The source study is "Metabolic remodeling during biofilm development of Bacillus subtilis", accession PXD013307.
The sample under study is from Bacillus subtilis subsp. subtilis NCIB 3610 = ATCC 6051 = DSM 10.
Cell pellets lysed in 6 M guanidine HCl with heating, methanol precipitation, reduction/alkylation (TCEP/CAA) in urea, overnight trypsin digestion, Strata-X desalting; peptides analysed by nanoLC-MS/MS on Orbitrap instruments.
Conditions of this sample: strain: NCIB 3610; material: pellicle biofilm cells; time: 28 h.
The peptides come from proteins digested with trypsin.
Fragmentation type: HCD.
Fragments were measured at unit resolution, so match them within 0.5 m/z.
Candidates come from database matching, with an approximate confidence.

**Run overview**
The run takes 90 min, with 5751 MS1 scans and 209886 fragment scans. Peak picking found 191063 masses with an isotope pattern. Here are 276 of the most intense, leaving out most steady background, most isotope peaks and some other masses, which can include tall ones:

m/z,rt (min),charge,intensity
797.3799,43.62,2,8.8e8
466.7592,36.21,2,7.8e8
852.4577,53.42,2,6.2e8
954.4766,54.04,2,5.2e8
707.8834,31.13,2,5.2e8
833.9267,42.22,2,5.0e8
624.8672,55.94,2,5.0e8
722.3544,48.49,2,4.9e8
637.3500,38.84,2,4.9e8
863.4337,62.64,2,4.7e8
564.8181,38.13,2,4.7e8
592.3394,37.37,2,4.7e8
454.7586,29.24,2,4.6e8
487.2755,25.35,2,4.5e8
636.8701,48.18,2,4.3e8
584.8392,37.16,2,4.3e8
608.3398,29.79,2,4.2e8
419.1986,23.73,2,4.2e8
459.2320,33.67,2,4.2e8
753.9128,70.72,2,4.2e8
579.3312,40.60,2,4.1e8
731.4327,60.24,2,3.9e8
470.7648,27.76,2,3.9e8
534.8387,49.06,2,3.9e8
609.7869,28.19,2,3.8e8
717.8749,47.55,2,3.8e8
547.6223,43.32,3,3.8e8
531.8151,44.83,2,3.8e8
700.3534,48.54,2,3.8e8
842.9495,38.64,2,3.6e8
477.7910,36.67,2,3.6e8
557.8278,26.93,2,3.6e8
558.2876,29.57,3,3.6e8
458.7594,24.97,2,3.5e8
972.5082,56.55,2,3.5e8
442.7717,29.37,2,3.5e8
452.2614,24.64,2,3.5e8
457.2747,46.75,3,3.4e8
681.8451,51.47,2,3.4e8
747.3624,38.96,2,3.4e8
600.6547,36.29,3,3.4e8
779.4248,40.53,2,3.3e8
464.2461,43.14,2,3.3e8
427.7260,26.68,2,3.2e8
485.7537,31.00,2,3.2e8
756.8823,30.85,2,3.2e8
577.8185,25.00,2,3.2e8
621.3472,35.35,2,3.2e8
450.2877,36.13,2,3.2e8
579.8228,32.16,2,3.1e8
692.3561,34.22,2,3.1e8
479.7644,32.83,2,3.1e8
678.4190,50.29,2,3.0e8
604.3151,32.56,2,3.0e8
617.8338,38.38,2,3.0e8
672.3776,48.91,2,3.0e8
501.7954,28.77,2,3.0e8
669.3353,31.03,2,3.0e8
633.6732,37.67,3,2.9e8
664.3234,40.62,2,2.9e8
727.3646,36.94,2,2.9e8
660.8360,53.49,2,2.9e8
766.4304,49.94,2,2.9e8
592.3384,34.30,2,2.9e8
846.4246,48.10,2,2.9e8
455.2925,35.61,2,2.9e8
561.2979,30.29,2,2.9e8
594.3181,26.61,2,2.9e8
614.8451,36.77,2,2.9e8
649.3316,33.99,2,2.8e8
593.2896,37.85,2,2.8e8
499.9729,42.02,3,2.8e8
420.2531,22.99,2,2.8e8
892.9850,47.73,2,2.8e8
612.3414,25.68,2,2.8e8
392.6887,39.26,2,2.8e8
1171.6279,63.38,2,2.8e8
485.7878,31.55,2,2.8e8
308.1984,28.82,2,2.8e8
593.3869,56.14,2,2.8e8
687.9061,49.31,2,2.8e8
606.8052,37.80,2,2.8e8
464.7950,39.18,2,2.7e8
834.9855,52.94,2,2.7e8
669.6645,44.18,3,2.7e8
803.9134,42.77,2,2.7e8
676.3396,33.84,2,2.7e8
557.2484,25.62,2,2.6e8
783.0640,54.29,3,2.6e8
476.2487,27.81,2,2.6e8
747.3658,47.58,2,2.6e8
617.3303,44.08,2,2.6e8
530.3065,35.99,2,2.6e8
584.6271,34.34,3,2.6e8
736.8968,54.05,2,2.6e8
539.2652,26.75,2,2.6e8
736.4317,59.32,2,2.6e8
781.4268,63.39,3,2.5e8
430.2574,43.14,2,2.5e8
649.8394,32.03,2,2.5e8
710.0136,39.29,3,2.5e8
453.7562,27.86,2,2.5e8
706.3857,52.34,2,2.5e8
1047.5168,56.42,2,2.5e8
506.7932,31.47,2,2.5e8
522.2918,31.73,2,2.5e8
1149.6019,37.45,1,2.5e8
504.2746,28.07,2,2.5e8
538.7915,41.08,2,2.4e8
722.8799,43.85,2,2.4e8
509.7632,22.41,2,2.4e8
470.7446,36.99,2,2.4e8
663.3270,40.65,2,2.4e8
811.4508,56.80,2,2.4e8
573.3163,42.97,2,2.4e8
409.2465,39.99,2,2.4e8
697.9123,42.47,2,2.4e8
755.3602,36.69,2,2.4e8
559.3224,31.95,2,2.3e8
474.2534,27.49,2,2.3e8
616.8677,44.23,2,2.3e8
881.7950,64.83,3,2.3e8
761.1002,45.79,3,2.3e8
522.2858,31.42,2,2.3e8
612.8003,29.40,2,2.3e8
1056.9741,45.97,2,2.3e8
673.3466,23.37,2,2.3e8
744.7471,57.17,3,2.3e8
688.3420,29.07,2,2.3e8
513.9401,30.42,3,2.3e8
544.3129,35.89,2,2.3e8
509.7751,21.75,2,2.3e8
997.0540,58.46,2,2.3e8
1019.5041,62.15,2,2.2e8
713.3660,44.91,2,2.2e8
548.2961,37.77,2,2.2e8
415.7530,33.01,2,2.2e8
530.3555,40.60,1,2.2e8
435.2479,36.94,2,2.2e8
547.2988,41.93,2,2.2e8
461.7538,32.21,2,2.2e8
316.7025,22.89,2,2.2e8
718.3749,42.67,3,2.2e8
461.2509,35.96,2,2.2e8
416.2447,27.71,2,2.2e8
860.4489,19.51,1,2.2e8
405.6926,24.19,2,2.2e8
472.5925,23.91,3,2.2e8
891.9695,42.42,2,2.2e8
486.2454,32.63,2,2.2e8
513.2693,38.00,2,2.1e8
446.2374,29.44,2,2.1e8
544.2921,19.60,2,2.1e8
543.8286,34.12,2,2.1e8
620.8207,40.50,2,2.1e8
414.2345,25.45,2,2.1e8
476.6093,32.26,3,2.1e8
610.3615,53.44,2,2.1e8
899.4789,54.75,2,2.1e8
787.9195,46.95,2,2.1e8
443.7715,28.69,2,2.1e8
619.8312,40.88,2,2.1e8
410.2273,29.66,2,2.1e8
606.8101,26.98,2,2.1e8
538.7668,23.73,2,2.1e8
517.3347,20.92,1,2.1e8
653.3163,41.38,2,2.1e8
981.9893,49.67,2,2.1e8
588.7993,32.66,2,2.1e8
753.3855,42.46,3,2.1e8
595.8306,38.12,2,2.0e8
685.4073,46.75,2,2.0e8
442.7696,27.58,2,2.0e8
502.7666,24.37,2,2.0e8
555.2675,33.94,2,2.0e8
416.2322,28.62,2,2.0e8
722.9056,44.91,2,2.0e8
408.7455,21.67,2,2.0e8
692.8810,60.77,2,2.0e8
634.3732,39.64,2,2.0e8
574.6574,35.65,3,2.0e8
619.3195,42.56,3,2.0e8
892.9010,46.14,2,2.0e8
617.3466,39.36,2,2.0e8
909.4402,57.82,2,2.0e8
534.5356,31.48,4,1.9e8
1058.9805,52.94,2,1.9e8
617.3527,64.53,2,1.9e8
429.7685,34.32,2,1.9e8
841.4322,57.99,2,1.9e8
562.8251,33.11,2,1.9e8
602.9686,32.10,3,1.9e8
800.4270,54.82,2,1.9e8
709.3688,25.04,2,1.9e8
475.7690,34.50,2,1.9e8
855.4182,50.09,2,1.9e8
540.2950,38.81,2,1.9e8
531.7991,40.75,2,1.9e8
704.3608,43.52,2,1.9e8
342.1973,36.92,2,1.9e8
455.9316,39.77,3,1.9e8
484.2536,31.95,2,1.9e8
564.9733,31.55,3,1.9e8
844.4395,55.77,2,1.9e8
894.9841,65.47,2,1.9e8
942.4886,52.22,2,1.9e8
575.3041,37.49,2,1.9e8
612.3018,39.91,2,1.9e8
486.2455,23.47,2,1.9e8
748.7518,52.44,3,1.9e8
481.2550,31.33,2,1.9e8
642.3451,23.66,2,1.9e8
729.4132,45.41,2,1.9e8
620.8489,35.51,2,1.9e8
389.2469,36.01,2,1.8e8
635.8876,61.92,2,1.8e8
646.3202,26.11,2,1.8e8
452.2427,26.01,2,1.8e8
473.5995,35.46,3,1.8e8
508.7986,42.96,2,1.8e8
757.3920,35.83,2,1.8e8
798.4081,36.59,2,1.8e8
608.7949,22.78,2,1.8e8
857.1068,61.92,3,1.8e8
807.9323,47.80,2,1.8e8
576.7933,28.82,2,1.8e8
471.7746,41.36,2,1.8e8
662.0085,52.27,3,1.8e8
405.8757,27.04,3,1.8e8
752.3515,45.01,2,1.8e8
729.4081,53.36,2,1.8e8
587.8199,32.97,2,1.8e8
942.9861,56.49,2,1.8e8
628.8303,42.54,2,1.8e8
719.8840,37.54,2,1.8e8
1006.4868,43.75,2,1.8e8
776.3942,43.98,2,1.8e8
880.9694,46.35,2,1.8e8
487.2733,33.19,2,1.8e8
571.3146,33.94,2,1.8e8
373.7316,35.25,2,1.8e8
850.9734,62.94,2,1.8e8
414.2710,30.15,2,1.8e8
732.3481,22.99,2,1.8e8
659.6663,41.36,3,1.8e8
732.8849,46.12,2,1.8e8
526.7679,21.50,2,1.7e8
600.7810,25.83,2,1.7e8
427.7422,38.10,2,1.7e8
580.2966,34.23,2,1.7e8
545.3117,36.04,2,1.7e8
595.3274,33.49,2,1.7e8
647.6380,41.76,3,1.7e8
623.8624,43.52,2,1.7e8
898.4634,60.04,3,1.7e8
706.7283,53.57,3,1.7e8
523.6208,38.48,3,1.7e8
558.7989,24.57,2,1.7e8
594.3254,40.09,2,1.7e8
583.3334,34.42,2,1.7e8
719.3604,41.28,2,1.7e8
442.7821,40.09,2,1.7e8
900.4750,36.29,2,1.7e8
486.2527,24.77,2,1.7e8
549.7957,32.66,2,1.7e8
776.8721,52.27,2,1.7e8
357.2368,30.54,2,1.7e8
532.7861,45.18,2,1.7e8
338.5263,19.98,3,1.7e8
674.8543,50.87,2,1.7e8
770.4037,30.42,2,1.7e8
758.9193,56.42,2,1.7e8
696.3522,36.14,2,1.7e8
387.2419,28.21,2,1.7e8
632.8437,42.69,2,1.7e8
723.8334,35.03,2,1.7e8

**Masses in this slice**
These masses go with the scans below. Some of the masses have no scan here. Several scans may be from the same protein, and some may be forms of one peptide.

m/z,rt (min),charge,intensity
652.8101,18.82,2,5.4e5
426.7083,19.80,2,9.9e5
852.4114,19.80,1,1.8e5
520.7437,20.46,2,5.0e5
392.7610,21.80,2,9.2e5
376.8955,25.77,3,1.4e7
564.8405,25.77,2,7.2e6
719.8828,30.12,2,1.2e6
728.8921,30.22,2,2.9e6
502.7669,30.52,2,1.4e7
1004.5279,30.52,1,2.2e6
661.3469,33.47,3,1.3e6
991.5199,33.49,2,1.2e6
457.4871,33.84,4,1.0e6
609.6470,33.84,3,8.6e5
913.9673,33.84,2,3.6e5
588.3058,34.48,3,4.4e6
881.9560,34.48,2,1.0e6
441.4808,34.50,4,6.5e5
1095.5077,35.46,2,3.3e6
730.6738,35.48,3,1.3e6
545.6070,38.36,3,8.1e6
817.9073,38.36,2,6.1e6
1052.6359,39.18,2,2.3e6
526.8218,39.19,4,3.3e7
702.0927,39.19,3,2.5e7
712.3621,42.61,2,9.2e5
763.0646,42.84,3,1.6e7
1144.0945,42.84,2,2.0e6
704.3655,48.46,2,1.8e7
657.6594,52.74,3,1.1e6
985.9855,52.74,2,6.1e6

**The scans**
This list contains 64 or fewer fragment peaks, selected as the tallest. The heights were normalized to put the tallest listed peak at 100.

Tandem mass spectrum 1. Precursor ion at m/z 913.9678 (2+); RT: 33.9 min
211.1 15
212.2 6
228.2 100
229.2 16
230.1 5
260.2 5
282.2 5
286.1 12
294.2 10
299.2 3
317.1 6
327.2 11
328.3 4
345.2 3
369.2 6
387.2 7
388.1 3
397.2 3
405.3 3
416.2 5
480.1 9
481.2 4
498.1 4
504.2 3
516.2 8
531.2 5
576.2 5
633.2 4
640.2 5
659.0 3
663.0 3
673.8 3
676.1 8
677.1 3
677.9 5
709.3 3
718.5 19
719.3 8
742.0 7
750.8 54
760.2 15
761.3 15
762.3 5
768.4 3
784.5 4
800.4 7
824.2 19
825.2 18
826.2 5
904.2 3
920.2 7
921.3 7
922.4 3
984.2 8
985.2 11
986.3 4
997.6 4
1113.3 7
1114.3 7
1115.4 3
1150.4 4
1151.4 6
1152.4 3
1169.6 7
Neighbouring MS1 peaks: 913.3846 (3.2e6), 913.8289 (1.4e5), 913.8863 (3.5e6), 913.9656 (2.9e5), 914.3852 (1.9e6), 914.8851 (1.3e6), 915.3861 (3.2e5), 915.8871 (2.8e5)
Peptide candidates:
1) MQGVEIGDKHVEVMVR [0.90]
Assignments: 260.2 b2, 299.2 b3-H2O, 317.1 b3, 387.2 y3-H2O, 405.3 y3, 416.2 b4, 504.2 y4, 633.2 y5, 640.2 b6-H2O, 997.6 y8, 1169.6 y10

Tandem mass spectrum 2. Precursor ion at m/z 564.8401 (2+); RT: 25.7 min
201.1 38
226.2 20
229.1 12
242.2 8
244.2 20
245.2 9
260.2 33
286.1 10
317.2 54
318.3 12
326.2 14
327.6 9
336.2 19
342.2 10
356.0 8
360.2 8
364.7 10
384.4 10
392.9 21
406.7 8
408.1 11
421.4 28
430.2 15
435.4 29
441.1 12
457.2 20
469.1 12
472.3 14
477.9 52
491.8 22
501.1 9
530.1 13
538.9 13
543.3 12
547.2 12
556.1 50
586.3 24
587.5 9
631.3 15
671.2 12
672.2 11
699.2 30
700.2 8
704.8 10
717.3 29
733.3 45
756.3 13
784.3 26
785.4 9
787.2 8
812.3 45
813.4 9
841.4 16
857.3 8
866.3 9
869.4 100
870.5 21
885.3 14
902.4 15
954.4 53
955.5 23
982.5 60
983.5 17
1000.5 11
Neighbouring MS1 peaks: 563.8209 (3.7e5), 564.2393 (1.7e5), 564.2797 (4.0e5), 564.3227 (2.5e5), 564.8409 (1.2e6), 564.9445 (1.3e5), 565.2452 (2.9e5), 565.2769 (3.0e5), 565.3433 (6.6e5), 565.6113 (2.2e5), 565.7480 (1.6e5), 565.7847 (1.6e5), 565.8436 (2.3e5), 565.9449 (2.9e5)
Peptide candidates:
1) GKRDELLGLK [0.99]
Assignments: 242.2 y2-H2O, 260.2 y2, 317.2 y3, 342.2 b3, 406.7 b7 2+, 430.2 y4, 457.2 b4, 472.3 y8 2+, 543.3 y5, 556.1 parent-H2O 2+, 586.3 b5, 699.2 b6, 700.2 b6 isotope, 787.2 y7, 812.3 b7, 813.4 b7 isotope, 869.4 b8, 870.5 b8 isotope, 982.5 b9, 983.5 b9 isotope

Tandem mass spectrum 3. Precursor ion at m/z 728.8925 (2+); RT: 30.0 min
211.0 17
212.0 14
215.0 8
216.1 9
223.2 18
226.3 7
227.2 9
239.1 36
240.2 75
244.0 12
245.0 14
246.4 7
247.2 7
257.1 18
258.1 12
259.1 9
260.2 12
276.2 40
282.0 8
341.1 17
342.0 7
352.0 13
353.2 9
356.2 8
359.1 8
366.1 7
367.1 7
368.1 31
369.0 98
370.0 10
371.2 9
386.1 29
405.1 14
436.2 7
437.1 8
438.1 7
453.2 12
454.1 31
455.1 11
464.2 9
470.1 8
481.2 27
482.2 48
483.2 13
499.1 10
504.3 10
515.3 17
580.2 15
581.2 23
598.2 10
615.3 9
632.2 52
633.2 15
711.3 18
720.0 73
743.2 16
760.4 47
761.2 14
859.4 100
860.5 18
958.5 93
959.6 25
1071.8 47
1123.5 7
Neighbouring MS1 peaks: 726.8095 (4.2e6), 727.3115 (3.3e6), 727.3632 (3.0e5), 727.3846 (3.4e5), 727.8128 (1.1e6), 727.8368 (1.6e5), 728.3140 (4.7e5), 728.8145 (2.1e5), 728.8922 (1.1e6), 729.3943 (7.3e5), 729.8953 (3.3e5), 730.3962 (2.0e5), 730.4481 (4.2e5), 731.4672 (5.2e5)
Peptide candidates:
1) QQEIVVQGAVETR [0.99]
Assignments: 239.1 b2-H2O, 257.1 b2, 276.2 y2, 368.1 b3-H2O, 369.0 b3-NH3, 370.0 b3-NH3 isotope, 386.1 b3, 405.1 y3, 481.2 b4-H2O, 482.2 b4-NH3, 483.2 b4-NH3 isotope, 499.1 b4, 504.3 y4, 598.2 b5, 632.2 y6, 633.2 y6 isotope, 720.0 parent-H2O 2+, 760.4 y7, 761.2 y7 isotope, 859.4 y8, 860.5 y8 isotope, 958.5 y9, 959.6 y9 isotope

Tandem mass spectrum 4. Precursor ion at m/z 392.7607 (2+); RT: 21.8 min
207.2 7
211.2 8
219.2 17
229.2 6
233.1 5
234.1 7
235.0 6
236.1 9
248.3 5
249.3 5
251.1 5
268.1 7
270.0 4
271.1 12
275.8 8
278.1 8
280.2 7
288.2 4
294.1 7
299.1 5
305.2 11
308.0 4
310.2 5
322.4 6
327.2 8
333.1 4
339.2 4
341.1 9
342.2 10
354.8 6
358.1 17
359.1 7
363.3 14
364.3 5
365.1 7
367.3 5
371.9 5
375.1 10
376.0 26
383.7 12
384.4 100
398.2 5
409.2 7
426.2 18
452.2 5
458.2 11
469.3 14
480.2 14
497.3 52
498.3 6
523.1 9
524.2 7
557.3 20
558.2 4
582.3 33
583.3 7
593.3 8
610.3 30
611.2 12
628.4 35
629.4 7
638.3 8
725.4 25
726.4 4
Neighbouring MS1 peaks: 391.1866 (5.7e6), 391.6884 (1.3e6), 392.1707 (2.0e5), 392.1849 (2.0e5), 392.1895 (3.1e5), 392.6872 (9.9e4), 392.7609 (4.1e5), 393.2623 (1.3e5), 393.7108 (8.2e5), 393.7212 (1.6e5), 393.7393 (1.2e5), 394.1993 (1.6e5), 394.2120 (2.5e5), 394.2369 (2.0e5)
Peptide candidates:
1) RAVVALR [0.95]
Assignments: 271.1 y2-NH3, 288.2 y2, 299.1 a3, 310.2 b3-NH3, 327.2 b3, 342.2 y3-NH3, 383.7 parent-H2O 2+, 409.2 b4-NH3, 426.2 b4, 458.2 y4, 469.3 a5, 480.2 b5-NH3, 497.3 b5, 498.3 b5 isotope, 557.3 y5, 558.2 y5 isotope, 593.3 b6-NH3, 610.3 b6, 611.2 b6 isotope, 628.4 y6, 629.4 y6 isotope

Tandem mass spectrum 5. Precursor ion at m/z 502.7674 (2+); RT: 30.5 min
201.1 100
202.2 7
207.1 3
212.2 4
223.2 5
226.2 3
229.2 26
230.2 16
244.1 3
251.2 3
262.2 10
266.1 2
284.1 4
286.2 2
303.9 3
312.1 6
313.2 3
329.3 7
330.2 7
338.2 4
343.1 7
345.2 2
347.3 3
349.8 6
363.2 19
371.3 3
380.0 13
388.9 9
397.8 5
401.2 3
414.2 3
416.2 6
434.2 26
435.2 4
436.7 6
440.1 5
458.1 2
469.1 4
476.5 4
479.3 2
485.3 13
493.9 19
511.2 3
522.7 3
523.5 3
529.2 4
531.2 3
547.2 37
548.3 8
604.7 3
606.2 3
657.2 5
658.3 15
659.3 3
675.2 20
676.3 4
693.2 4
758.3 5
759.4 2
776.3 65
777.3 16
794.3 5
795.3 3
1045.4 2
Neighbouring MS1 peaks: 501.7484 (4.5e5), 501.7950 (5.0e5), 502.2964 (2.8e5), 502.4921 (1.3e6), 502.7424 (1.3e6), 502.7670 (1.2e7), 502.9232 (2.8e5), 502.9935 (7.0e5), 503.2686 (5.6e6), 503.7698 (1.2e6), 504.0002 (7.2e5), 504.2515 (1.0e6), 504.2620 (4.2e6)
Peptide candidates:
1) DLTQLATDK [0.99]
Assignments: 201.1 a2, 229.2 b2, 244.1 y2-H2O, 262.2 y2, 312.1 b3-H2O, 345.2 y3-H2O, 363.2 y3, 380.0 y7-H2O 2+, 388.9 y7 2+, 416.2 y4-H2O, 434.2 y4, 435.2 y4 isotope, 440.1 b4-H2O, 458.1 b4, 493.9 parent-H2O 2+, 529.2 y5-H2O, 547.2 y5, 548.3 y5 isotope, 658.3 y6-NH3, 659.3 y6-NH3 isotope, 675.2 y6, 676.3 y6 isotope, 758.3 y7-H2O, 776.3 y7, 777.3 y7 isotope

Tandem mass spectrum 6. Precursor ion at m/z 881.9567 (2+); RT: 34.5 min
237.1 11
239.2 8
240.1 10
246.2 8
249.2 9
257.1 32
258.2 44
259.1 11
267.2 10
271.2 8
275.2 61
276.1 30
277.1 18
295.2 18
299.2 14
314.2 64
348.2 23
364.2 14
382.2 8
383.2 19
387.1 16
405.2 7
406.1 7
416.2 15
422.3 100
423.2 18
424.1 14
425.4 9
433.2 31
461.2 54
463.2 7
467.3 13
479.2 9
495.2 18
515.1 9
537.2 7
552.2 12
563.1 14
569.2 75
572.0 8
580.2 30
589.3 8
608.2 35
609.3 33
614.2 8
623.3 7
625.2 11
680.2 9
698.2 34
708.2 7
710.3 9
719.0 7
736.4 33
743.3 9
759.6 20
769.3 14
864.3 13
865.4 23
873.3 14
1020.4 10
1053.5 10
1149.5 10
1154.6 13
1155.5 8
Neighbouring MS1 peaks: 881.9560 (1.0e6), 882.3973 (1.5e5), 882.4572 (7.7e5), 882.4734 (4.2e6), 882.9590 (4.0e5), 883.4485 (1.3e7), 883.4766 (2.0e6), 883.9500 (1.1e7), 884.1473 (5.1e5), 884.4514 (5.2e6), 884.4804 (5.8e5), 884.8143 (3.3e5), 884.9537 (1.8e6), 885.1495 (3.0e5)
Peptide candidates:
1) KGITDVEFYTPEHVK [0.99]
Assignments: 246.2 y2, 271.2 a3, 299.2 b3, 382.2 b4-H2O, 383.2 y3 or b4-NH3, 495.2 y4-NH3, 515.1 b5, 614.2 b6, 710.3 y6, 743.3 b7, 759.6 b13 2+, 1020.4 y8, 1053.5 b9, 1149.5 y9, 1154.6 b10, 1155.5 b10 isotope

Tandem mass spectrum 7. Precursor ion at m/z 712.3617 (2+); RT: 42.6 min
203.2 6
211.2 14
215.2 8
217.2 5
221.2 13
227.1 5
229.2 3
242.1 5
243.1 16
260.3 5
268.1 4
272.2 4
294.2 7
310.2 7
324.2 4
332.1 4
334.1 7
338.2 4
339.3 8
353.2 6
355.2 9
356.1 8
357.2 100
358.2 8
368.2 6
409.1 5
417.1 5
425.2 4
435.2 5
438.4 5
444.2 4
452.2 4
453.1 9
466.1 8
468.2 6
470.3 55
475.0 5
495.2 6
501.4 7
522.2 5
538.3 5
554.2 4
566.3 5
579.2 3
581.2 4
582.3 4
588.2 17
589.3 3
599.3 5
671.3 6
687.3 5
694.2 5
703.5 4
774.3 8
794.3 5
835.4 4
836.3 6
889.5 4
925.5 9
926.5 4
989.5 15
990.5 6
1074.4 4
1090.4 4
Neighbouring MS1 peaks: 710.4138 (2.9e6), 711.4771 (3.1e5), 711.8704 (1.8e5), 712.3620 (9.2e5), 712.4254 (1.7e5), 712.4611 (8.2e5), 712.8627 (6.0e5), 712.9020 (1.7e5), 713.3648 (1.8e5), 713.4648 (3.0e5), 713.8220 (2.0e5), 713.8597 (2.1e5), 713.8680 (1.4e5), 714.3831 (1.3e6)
Peptide candidates:
1) YGLTPEQIIDM(ox)K [0.90]
Assignments: 203.2 b2-H2O, 221.2 b2, 294.2 y2, 334.1 b3, 409.1 y3, 417.1 b4-H2O, 435.2 b4, 522.2 y4, 989.5 y8, 990.5 y8 isotope

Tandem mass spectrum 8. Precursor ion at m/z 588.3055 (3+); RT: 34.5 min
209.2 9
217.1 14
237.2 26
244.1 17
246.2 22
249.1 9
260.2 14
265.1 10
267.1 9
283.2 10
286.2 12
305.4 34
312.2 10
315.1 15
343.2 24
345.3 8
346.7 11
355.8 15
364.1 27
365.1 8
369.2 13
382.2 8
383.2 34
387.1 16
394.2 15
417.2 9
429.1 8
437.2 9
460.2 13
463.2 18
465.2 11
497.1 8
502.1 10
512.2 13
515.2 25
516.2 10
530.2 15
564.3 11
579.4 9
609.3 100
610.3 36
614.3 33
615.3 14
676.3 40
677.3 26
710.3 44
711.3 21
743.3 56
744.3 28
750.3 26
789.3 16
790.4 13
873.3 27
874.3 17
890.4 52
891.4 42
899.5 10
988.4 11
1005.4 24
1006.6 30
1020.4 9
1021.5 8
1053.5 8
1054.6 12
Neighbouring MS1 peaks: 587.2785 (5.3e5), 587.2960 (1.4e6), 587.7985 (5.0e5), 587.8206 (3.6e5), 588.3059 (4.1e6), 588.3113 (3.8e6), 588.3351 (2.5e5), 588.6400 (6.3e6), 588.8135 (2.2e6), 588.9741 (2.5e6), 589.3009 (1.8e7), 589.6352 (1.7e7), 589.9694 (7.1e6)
The same neutral mass as scan 6, at another charge and at about the same time. The peaks in common include scan 6's b5, b6, b7, b9, y2, y6 and y8.
Peptide candidates:
1) KGITDVEFYTPEHVK [0.99]
Assignments: 246.2 y2, 305.4 y5 2+, 355.8 y6 2+, 383.2 y3, 512.2 y4, 515.2 b5, 516.2 b5 isotope, 609.3 y5, 610.3 y5 isotope, 614.3 b6, 615.3 b6 isotope, 710.3 y6, 711.3 y6 isotope, 743.3 b7, 744.3 b7 isotope, 789.3 y13 2+, 873.3 y7, 874.3 y7 isotope, 890.4 b8, 1020.4 y8, 1053.5 b9

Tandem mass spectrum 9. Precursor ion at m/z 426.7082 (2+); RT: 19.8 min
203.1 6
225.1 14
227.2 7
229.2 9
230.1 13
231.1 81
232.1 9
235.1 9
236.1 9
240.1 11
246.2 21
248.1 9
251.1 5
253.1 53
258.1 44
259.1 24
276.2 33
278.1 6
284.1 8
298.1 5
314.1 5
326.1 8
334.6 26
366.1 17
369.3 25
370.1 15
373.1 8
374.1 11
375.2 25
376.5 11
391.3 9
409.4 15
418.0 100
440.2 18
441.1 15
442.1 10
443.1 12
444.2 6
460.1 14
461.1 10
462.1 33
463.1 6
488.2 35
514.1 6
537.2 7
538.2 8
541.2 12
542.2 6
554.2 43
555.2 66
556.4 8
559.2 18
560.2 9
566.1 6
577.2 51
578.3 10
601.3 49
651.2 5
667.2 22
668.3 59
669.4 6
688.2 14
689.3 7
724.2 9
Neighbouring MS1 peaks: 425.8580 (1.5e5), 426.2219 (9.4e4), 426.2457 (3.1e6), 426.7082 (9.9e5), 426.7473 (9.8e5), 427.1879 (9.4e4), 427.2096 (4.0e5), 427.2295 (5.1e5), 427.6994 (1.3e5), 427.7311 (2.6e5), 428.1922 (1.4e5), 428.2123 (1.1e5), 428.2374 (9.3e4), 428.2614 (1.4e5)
Peptide candidates:
1) QFDSVEK [0.99]
Assignments: 248.1 a2, 258.1 b2-H2O, 276.2 y2, 373.1 b3-H2O, 374.1 b3-NH3, 375.2 y3, 418.0 parent-H2O 2+, 460.1 b4-H2O, 462.1 y4, 463.1 y4 isotope, 559.2 b5-H2O or y5-H2O, 577.2 y5, 578.3 y5 isotope, 688.2 b6-H2O, 724.2 y6

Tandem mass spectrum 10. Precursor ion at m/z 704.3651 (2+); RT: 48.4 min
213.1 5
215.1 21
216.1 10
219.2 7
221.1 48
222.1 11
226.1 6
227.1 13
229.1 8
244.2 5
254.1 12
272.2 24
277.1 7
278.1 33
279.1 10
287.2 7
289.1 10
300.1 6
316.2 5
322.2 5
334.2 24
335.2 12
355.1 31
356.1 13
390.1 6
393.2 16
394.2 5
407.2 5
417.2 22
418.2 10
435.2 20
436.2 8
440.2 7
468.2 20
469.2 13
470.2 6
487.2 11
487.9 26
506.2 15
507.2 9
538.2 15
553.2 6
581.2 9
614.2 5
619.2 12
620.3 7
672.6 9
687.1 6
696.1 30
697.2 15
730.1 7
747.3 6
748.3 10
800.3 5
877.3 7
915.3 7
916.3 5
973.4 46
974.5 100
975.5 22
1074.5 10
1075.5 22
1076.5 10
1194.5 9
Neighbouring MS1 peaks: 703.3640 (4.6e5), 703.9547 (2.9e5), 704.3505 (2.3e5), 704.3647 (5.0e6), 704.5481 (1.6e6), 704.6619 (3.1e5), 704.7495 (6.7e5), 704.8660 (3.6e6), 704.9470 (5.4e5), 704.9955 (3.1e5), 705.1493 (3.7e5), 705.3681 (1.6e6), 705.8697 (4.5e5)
Compared with scan 7, the neutral mass is about 15.99 Da lighter. Recurring here: scan 7's b2, b3 and b4. Moved by the same mass: scan 7's y2 to 278.1, y3 to 393.2, y4 to 506.2, y8 to 973.4.
Peptide candidates:
1) YGLTPEQIIDMK [0.99]
Assignments: 221.1 b2, 278.1 y2, 316.2 b3-H2O, 334.2 b3, 393.2 y3, 394.2 y3 isotope, 407.2 a4, 417.2 b4-H2O, 435.2 b4, 487.2 y8 2+, 506.2 y4, 538.2 y9 2+, 747.3 y6, 973.4 y8, 1074.5 y9

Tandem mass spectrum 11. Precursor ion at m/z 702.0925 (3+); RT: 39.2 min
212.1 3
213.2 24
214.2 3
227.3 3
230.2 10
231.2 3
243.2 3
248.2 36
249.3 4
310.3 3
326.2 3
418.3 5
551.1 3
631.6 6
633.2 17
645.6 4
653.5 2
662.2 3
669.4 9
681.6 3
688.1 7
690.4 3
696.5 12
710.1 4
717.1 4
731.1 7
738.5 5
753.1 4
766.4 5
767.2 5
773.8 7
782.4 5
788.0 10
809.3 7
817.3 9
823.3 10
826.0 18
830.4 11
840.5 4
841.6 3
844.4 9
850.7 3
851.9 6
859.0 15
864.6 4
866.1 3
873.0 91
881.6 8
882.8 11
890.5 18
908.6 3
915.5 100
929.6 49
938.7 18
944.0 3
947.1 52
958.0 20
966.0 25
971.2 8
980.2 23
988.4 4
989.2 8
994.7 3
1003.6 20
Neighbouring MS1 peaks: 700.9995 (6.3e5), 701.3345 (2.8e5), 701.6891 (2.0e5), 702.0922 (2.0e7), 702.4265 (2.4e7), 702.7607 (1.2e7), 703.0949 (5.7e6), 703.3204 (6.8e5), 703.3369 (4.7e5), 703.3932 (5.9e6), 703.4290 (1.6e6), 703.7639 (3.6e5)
Peptide candidates:
1) VLLEGNRPATGRPVLLGITK [0.90]
Assignments: 213.2 b2, 230.2 y2-H2O, 248.2 y2, 326.2 b3, 418.3 y4, 633.2 b12 2+, 662.2 y13 2+, 669.4 y19 3+, 681.6 b13 2+, 696.5 parent-H2O 3+, 782.4 b7, 840.5 y8, 844.4 b16 2+, 873.0 b17 2+, 890.5 y17 2+

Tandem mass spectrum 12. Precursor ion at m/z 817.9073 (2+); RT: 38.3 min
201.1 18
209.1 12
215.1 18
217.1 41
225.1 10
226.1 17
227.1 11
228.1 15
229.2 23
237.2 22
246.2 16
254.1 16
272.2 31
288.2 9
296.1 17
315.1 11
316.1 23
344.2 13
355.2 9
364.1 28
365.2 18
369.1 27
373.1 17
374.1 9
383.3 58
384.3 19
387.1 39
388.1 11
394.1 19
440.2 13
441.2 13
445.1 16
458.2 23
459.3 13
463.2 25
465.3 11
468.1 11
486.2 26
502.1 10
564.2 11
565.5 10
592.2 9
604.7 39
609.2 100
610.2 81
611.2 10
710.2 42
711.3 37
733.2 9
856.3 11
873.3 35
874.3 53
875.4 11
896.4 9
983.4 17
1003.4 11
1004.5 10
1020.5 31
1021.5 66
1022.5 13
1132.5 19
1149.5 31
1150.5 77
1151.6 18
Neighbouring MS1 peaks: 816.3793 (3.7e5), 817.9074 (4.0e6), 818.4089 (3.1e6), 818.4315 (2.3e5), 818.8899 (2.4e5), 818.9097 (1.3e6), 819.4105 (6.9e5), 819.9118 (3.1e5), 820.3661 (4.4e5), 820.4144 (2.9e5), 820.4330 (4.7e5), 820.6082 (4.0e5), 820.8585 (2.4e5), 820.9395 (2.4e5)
Compared with scan 8, this peptide measures about 128.09 Da lighter. Shared peaks include that scan's y2, y3, y5, y6, y7 and y8. Moved by the same mass: scan 8's b5 to 387.1 (b4 here), b6 to 486.2 (b5 here).
Peptide candidates:
1) GITDVEFYTPEHVK [0.99]
Assignments: 228.1 y2-H2O, 229.2 y2-NH3, 246.2 y2, 254.1 b3-H2O, 272.2 b3, 369.1 b4-H2O, 383.3 y3, 384.3 y3 isotope, 387.1 b4, 388.1 b4 isotope, 458.2 a5, 468.1 b5-H2O, 486.2 b5, 592.2 y5-NH3, 609.2 y5, 710.2 y6, 856.3 y7-NH3, 873.3 y7, 1020.5 y8, 1132.5 y9-NH3, 1149.5 y9

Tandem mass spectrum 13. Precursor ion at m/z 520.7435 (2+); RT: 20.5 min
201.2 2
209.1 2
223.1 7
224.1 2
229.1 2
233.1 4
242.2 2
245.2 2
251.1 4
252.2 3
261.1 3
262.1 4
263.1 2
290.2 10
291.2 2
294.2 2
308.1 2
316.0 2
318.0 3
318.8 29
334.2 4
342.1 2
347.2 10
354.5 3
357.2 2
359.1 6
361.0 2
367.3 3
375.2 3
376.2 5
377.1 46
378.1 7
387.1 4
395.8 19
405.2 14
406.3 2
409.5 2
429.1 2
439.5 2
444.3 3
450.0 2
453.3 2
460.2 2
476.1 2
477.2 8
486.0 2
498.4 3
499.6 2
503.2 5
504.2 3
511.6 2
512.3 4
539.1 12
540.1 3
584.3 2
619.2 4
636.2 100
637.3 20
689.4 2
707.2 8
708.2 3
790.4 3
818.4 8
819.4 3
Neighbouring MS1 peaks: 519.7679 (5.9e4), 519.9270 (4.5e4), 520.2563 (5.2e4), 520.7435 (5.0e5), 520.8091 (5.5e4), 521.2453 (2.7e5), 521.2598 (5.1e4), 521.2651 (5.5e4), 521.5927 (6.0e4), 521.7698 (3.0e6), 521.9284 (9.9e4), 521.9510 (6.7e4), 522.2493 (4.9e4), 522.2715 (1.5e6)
Peptide candidates:
1) SYT(-h2o)APYNSR [0.90]
Assignments: 223.1 a2, 233.1 b2-H2O, 251.1 b2, 262.1 y2, 316.0 b3-H2O, 318.8 y5 2+, 334.2 b3, 359.1 y3-NH3, 376.2 y3, 377.1 a4, 387.1 b4-H2O, 395.8 y7 2+, 405.2 b4, 406.3 b4 isotope, 477.2 y8 2+, 539.1 y4, 540.1 y4 isotope, 619.2 y5-NH3, 636.2 y5, 637.3 y5 isotope, 689.4 y6-H2O, 790.4 y7

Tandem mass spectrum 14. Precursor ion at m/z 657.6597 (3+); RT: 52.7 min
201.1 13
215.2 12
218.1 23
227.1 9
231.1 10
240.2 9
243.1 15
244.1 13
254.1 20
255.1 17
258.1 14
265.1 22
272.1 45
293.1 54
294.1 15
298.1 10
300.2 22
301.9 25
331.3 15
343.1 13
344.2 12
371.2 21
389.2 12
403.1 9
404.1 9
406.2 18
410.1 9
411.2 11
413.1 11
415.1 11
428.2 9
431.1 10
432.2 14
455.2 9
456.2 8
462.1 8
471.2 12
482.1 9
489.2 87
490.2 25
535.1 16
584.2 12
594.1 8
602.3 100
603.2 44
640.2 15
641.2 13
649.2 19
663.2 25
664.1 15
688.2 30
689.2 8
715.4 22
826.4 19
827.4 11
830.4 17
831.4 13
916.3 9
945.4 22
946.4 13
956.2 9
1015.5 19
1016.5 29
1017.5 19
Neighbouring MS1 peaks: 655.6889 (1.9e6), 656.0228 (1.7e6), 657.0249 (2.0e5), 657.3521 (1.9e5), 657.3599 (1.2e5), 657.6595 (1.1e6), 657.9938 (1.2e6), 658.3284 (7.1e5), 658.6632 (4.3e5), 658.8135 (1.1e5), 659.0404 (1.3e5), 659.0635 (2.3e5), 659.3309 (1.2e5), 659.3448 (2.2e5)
Peptide candidates:
1) YELEQYEADDIIGTLAK [0.99]
Assignments: 218.1 y2, 293.1 b2, 331.3 y3, 406.2 b3, 415.1 y4-NH3, 432.2 y4, 471.2 y5-H2O, 489.2 y5, 490.2 y5 isotope, 535.1 b4, 602.3 y6, 603.2 y6 isotope, 663.2 b5, 715.4 y7, 830.4 y8, 945.4 y9, 946.4 y9 isotope, 1016.5 y10, 1017.5 y10 isotope

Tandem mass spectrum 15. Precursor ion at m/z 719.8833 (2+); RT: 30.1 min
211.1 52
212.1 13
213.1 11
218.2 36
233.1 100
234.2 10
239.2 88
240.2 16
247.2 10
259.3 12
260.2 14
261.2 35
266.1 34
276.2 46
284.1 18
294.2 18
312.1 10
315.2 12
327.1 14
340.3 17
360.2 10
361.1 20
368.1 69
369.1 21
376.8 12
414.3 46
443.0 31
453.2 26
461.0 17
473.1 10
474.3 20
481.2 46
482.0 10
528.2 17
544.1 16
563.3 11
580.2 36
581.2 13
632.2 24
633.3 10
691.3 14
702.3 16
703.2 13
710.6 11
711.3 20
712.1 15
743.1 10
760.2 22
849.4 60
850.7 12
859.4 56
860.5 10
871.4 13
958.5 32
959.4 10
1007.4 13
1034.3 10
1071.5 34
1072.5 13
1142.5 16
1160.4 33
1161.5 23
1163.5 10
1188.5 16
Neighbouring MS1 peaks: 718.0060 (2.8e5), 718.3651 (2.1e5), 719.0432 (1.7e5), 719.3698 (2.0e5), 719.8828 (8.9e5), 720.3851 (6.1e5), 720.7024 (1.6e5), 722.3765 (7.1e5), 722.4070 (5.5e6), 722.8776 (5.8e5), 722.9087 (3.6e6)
Compared with scan 3, this peptide measures about 18.02 Da lighter. The peaks in common include that scan's y2, y6, y7, y8 and y9. Moved by the same mass: that scan's b3 to 368.1, b4 to 481.2, b5 to 580.2.
Peptide candidates:
1) QQE(-h2o)IVVQGAVETR [0.90]
Assignments: 276.2 y2, 368.1 b3, 369.1 b3 isotope, 453.2 a4, 481.2 b4, 563.3 b5-NH3, 580.2 b5, 581.2 b5 isotope, 632.2 y6, 633.3 y6 isotope, 760.2 y7, 859.4 y8, 860.5 y8 isotope, 958.5 y9, 959.4 y9 isotope, 1071.5 y10, 1072.5 y10 isotope, 1163.5 b11

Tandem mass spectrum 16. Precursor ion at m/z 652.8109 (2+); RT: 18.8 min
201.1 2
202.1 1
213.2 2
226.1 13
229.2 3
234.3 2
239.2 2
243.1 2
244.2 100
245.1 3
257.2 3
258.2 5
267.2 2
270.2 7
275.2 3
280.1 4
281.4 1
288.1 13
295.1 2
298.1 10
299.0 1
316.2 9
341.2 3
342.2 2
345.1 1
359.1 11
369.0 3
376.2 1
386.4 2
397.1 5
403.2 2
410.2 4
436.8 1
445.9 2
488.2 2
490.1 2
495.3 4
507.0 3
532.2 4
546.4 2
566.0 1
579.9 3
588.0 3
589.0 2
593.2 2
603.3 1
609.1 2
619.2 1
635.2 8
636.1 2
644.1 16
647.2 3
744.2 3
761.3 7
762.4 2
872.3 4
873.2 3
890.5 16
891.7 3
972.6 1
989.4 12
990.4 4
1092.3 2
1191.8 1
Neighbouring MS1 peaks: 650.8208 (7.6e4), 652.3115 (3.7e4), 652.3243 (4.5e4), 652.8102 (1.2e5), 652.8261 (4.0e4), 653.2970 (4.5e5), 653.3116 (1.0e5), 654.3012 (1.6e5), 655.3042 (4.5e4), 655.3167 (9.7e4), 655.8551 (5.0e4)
Peptide candidates:
1) EWVENDEQKK [0.99]
Assignments: 257.2 y2-H2O, 258.2 y2-NH3, 275.2 y2, 288.1 a2, 298.1 b2-H2O, 316.2 b2, 397.1 b3-H2O, 495.3 y8 2+, 532.2 y4, 644.1 parent-H2O 2+, 647.2 y5, 744.2 y6-NH3, 761.3 y6, 762.4 y6 isotope, 872.3 y7-H2O, 873.2 y7-H2O isotope, 890.5 y7, 891.7 y7 isotope, 989.4 y8, 990.4 y8 isotope

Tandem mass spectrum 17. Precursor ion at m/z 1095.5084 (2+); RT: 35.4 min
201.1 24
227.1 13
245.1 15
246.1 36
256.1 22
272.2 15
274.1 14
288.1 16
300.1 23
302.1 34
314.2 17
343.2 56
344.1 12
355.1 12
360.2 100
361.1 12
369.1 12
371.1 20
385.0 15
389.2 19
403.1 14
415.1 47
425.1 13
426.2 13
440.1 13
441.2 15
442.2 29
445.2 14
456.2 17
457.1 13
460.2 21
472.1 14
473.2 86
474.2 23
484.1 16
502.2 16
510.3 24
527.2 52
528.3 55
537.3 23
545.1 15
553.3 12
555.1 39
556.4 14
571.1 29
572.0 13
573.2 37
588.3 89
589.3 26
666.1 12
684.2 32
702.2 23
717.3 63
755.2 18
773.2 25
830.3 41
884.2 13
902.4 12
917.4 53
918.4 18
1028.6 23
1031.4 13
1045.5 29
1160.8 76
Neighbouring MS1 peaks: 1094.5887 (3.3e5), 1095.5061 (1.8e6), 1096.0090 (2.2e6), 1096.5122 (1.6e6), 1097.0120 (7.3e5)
Peptide candidates:
1) LGEDSAEAEQDQSLEDINVK [0.99]
Assignments: 246.1 y2, 272.2 a3, 300.1 b3, 360.2 y3, 361.1 y3 isotope, 415.1 b4, 473.2 y4, 484.1 b5-H2O, 502.2 b5, 545.1 a6, 555.1 b6-H2O, 573.2 b6, 588.3 y5, 589.3 y5 isotope, 684.2 b7-H2O, 702.2 b7, 717.3 y6, 755.2 b8-H2O, 773.2 b8, 830.3 y7, 884.2 b9-H2O, 902.4 b9, 917.4 y8, 918.4 y8 isotope, 1045.5 y9

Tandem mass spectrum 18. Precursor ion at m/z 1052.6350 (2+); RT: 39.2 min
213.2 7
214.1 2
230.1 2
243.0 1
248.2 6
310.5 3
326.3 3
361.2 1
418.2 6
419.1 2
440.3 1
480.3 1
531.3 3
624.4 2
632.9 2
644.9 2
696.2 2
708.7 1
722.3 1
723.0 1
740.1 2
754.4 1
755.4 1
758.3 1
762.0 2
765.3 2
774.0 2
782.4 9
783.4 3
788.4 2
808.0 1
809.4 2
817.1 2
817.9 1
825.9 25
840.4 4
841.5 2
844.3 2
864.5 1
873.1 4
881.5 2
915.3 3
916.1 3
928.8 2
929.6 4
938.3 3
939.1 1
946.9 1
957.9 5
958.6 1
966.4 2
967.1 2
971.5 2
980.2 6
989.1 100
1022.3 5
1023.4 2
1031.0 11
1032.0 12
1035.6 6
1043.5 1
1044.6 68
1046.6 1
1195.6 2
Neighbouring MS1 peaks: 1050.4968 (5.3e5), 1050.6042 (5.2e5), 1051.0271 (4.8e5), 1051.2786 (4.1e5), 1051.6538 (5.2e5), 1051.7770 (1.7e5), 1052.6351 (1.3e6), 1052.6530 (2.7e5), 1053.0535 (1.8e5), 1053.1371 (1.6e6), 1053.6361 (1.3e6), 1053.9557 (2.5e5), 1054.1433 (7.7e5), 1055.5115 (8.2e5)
The same neutral mass as scan 11, in a different charge state and at about the same time. Shared peaks include that scan's b2, b3, b7, y2, y4 and y8.
Peptide candidates:
1) VLLEGNRPATGRPVLLGITK [0.99]
Assignments: 213.2 b2, 248.2 y2, 326.3 b3, 418.2 y4, 419.1 y4 isotope, 531.3 y5, 765.3 b7-NH3, 782.4 b7, 783.4 b7 isotope, 825.9 y16 2+, 840.4 y8, 841.5 y8 isotope, 1035.6 y10-H2O

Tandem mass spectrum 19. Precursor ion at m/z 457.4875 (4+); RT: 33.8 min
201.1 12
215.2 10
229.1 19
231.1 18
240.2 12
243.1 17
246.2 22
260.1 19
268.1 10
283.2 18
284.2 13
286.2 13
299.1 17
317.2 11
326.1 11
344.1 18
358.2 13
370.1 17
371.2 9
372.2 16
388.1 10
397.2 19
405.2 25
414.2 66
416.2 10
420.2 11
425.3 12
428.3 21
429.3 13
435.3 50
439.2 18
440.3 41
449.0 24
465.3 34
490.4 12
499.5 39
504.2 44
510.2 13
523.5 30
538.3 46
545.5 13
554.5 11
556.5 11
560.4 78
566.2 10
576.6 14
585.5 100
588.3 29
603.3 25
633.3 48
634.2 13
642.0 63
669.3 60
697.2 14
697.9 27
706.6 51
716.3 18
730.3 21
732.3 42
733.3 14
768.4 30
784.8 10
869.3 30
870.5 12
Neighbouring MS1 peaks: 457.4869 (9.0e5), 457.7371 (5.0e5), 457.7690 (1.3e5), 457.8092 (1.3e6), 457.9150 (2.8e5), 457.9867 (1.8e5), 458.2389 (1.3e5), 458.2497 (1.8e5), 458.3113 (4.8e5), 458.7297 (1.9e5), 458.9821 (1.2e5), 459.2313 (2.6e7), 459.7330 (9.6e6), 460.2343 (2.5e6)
Same neutral mass as scan 1, in a different charge state and at about the same time. The peaks in common include that scan's b2, b4, y3, y4 and y5.
Peptide candidates:
1) MQGVEIGDKHVEVMVR [0.99]
Assignments: 260.1 b2, 299.1 b3-H2O, 317.2 b3 or y5 2+, 388.1 y3-NH3 or a4, 405.2 y3, 416.2 b4, 435.3 y7 2+, 499.5 y8 2+, 504.2 y4, 523.5 y14 3+, 585.5 y10 2+, 633.3 y5, 634.2 y5 isotope, 642.0 y11 2+, 706.6 y12 2+, 732.3 y6, 733.3 y6 isotope, 869.3 y7, 870.5 y7 isotope

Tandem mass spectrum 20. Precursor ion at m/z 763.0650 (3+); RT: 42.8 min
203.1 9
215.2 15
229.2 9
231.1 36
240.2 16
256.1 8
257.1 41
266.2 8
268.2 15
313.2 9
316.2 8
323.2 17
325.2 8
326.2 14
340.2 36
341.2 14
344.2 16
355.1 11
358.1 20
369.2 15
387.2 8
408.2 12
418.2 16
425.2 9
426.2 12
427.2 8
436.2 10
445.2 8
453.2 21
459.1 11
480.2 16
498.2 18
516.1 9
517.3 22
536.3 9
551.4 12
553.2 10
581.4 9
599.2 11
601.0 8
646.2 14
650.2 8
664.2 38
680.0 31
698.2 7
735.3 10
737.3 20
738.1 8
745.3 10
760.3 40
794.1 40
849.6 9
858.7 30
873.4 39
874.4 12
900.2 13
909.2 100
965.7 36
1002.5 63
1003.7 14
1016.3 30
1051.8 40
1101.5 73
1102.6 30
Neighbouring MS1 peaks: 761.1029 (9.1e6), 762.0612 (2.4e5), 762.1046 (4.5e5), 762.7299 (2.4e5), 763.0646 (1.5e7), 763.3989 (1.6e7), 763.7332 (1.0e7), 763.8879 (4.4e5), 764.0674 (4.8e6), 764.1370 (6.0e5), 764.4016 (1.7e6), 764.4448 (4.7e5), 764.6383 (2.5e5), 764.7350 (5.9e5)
Peptide candidates:
1) GQATITEIDGTVVEINEVRDK [0.99]
Assignments: 229.2 a3, 257.1 b3, 358.1 b4, 418.2 y3, 453.2 b5-H2O, 517.3 y4, 551.4 y9 2+, 601.0 y10 2+, 646.2 y5, 680.0 y12 2+, 737.3 y13 2+, 760.3 y6, 794.1 y14 2+, 849.6 y15-H2O 2+, 858.7 y15 2+, 873.4 y7, 874.4 y7 isotope, 909.2 y16 2+, 965.7 y17 2+, 1002.5 y8, 1003.7 y8 isotope, 1016.3 y18 2+, 1051.8 y19 2+, 1101.5 y9, 1102.6 y9 isotope

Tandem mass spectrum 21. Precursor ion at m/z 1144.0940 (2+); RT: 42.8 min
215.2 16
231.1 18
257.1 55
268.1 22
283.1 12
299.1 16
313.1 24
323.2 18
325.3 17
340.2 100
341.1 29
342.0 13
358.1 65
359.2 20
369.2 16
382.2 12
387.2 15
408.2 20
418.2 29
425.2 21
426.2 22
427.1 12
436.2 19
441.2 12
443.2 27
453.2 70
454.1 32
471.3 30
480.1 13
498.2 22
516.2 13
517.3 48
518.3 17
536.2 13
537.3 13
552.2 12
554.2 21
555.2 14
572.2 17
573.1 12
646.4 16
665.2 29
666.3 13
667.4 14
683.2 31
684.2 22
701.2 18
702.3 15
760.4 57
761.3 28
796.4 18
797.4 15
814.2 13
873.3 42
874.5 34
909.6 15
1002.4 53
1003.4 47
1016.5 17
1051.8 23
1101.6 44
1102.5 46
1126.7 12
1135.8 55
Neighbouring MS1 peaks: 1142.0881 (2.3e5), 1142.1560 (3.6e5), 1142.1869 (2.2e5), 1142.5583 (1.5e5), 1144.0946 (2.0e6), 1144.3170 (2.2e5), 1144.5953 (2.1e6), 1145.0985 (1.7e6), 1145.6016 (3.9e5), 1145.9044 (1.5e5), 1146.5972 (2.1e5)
Same neutral mass as scan 20, in a different charge state and at about the same time. The peaks in common include that scan's y3, y4, y5, y6, y7, y8, y9 and y19 2+.
Peptide candidates:
1) GQATITEIDGTVVEINEVRDK [0.99]
Assignments: 257.1 b3, 340.2 b4-H2O, 358.1 b4, 359.2 b4 isotope, 418.2 y3, 443.2 a5, 453.2 b5-H2O, 471.3 b5, 517.3 y4, 518.3 y4 isotope, 554.2 b6-H2O, 572.2 b6, 646.4 y5, 683.2 b7-H2O, 701.2 b7, 760.4 y6, 761.3 y6 isotope, 796.4 b8-H2O, 873.3 y7, 1002.4 y8, 1051.8 y19 2+, 1101.6 y9

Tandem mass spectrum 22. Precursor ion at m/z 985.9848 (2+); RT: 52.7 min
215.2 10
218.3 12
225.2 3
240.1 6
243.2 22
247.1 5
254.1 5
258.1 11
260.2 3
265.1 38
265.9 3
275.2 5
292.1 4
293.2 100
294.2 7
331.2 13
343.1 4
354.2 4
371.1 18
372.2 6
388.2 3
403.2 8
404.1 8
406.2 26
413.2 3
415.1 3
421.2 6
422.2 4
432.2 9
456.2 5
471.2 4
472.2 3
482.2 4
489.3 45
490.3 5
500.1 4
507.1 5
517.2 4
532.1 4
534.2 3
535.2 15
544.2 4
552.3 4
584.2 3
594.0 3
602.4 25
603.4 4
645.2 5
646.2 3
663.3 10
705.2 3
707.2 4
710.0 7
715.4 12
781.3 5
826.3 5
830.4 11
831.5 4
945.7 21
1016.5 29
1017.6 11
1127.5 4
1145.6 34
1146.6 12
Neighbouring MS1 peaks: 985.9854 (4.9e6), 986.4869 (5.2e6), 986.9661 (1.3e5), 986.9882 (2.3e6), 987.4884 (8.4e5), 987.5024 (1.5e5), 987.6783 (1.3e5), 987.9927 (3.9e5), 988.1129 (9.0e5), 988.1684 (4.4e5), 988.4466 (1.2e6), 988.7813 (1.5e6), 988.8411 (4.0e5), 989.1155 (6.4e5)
Same neutral mass as scan 14, in a different charge state and at about the same time. Recurring here: scan 14's y3, y4, y5, y6, y7, y8, y9 and y10.
Peptide candidates:
1) YELEQYEADDIIGTLAK [0.99]
Assignments: 218.3 y2, 265.1 a2, 275.2 b2-H2O, 293.2 b2, 331.2 y3, 388.2 b3-H2O, 406.2 b3, 432.2 y4, 471.2 y5-H2O, 489.3 y5, 490.3 y5 isotope, 507.1 a4, 517.2 b4-H2O, 535.2 b4, 602.4 y6, 603.4 y6 isotope, 645.2 b5-H2O, 663.3 b5, 715.4 y7, 826.3 b6, 830.4 y8, 831.5 y8 isotope, 945.7 y9, 1016.5 y10, 1017.6 y10 isotope, 1127.5 y11-H2O, 1145.6 y11, 1146.6 y11 isotope

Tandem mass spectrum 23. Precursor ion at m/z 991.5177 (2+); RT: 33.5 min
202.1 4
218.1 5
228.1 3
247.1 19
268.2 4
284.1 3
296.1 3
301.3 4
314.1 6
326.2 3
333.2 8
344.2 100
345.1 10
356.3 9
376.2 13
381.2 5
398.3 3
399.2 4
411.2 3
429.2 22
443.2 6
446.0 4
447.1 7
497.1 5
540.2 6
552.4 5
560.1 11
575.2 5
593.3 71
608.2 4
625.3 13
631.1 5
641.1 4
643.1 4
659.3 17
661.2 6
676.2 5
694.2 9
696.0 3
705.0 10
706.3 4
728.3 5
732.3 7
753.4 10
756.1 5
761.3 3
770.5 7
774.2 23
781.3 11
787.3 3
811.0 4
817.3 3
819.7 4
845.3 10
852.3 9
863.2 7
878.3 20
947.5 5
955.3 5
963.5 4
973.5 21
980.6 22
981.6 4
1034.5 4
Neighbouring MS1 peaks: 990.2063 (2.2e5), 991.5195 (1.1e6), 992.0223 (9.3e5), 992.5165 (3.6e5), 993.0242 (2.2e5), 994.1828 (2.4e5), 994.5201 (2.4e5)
Peptide candidates:
1) KVKPVSNVQPTDDMVPVE [0.99]
Assignments: 228.1 b2, 247.1 y2, 326.2 y3-H2O, 344.2 y3, 356.3 b3, 443.2 y4, 552.4 b5, 705.0 b13 2+, 753.4 b7, 963.5 b9-NH3, 980.6 b9, 981.6 b9 isotope

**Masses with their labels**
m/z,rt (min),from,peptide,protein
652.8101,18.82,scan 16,EWVENDEQKK,polA
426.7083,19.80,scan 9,QFDSVEK,polA
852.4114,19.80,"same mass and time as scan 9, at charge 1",QFDSVEK,polA
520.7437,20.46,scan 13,SYT(-h2o)APYNSR,rpoC
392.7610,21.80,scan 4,RAVVALR,polA
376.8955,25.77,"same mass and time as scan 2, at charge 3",GKRDELLGLK,rpoC
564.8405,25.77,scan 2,GKRDELLGLK,rpoC
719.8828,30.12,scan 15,QQE(-h2o)IVVQGAVETR,rpoC
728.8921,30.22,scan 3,QQEIVVQGAVETR,rpoC
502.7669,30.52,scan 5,DLTQLATDK,polA
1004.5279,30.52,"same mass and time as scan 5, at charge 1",DLTQLATDK,polA
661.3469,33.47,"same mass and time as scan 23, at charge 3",KVKPVSNVQPTDDMVPVE,rpoC
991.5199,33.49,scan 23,KVKPVSNVQPTDDMVPVE,rpoC
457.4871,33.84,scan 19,MQGVEIGDKHVEVMVR,rpoC
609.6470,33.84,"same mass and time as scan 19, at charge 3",MQGVEIGDKHVEVMVR,rpoC
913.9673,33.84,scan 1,MQGVEIGDKHVEVMVR,rpoC
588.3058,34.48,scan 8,KGITDVEFYTPEHVK,polA
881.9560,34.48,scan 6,KGITDVEFYTPEHVK,polA
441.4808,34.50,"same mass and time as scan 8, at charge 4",KGITDVEFYTPEHVK,polA
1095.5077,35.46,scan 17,LGEDSAEAEQDQSLEDINVK,polA
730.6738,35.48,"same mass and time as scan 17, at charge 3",LGEDSAEAEQDQSLEDINVK,polA
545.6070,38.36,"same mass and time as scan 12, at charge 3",GITDVEFYTPEHVK,polA
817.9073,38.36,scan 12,GITDVEFYTPEHVK,polA
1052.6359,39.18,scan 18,VLLEGNRPATGRPVLLGITK,rpoC
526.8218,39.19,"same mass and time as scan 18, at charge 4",VLLEGNRPATGRPVLLGITK,rpoC
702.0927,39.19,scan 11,VLLEGNRPATGRPVLLGITK,rpoC
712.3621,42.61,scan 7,YGLTPEQIIDM(ox)K,polA
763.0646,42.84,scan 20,GQATITEIDGTVVEINEVRDK,rpoC
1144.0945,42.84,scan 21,GQATITEIDGTVVEINEVRDK,rpoC
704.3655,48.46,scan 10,YGLTPEQIIDMK,polA
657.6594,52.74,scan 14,YELEQYEADDIIGTLAK,polA
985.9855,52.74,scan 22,YELEQYEADDIIGTLAK,polA

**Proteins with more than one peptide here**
- Scans 1, 2, 3, 11, 13, 15, 18, 19, 20, 21 and 23: 7 peptides of DNA-directed RNA polymerase subunit beta' (rpoC, P37871). These scans cover residues 967-1009, 1057-1072, 1106-1125, 1153-1162 and 1182-1199 of its 1199 residues.
- Scans 4, 5, 6, 7, 8, 9, 10, 12, 14, 16, 17 and 22: 9 peptides of DNA polymerase I (polA, O34996). These scans cover residues 105-121, 138-146, 154-168, 171-182, 209-215, 287-306, 363-372 and 379-385 of its 880 residues.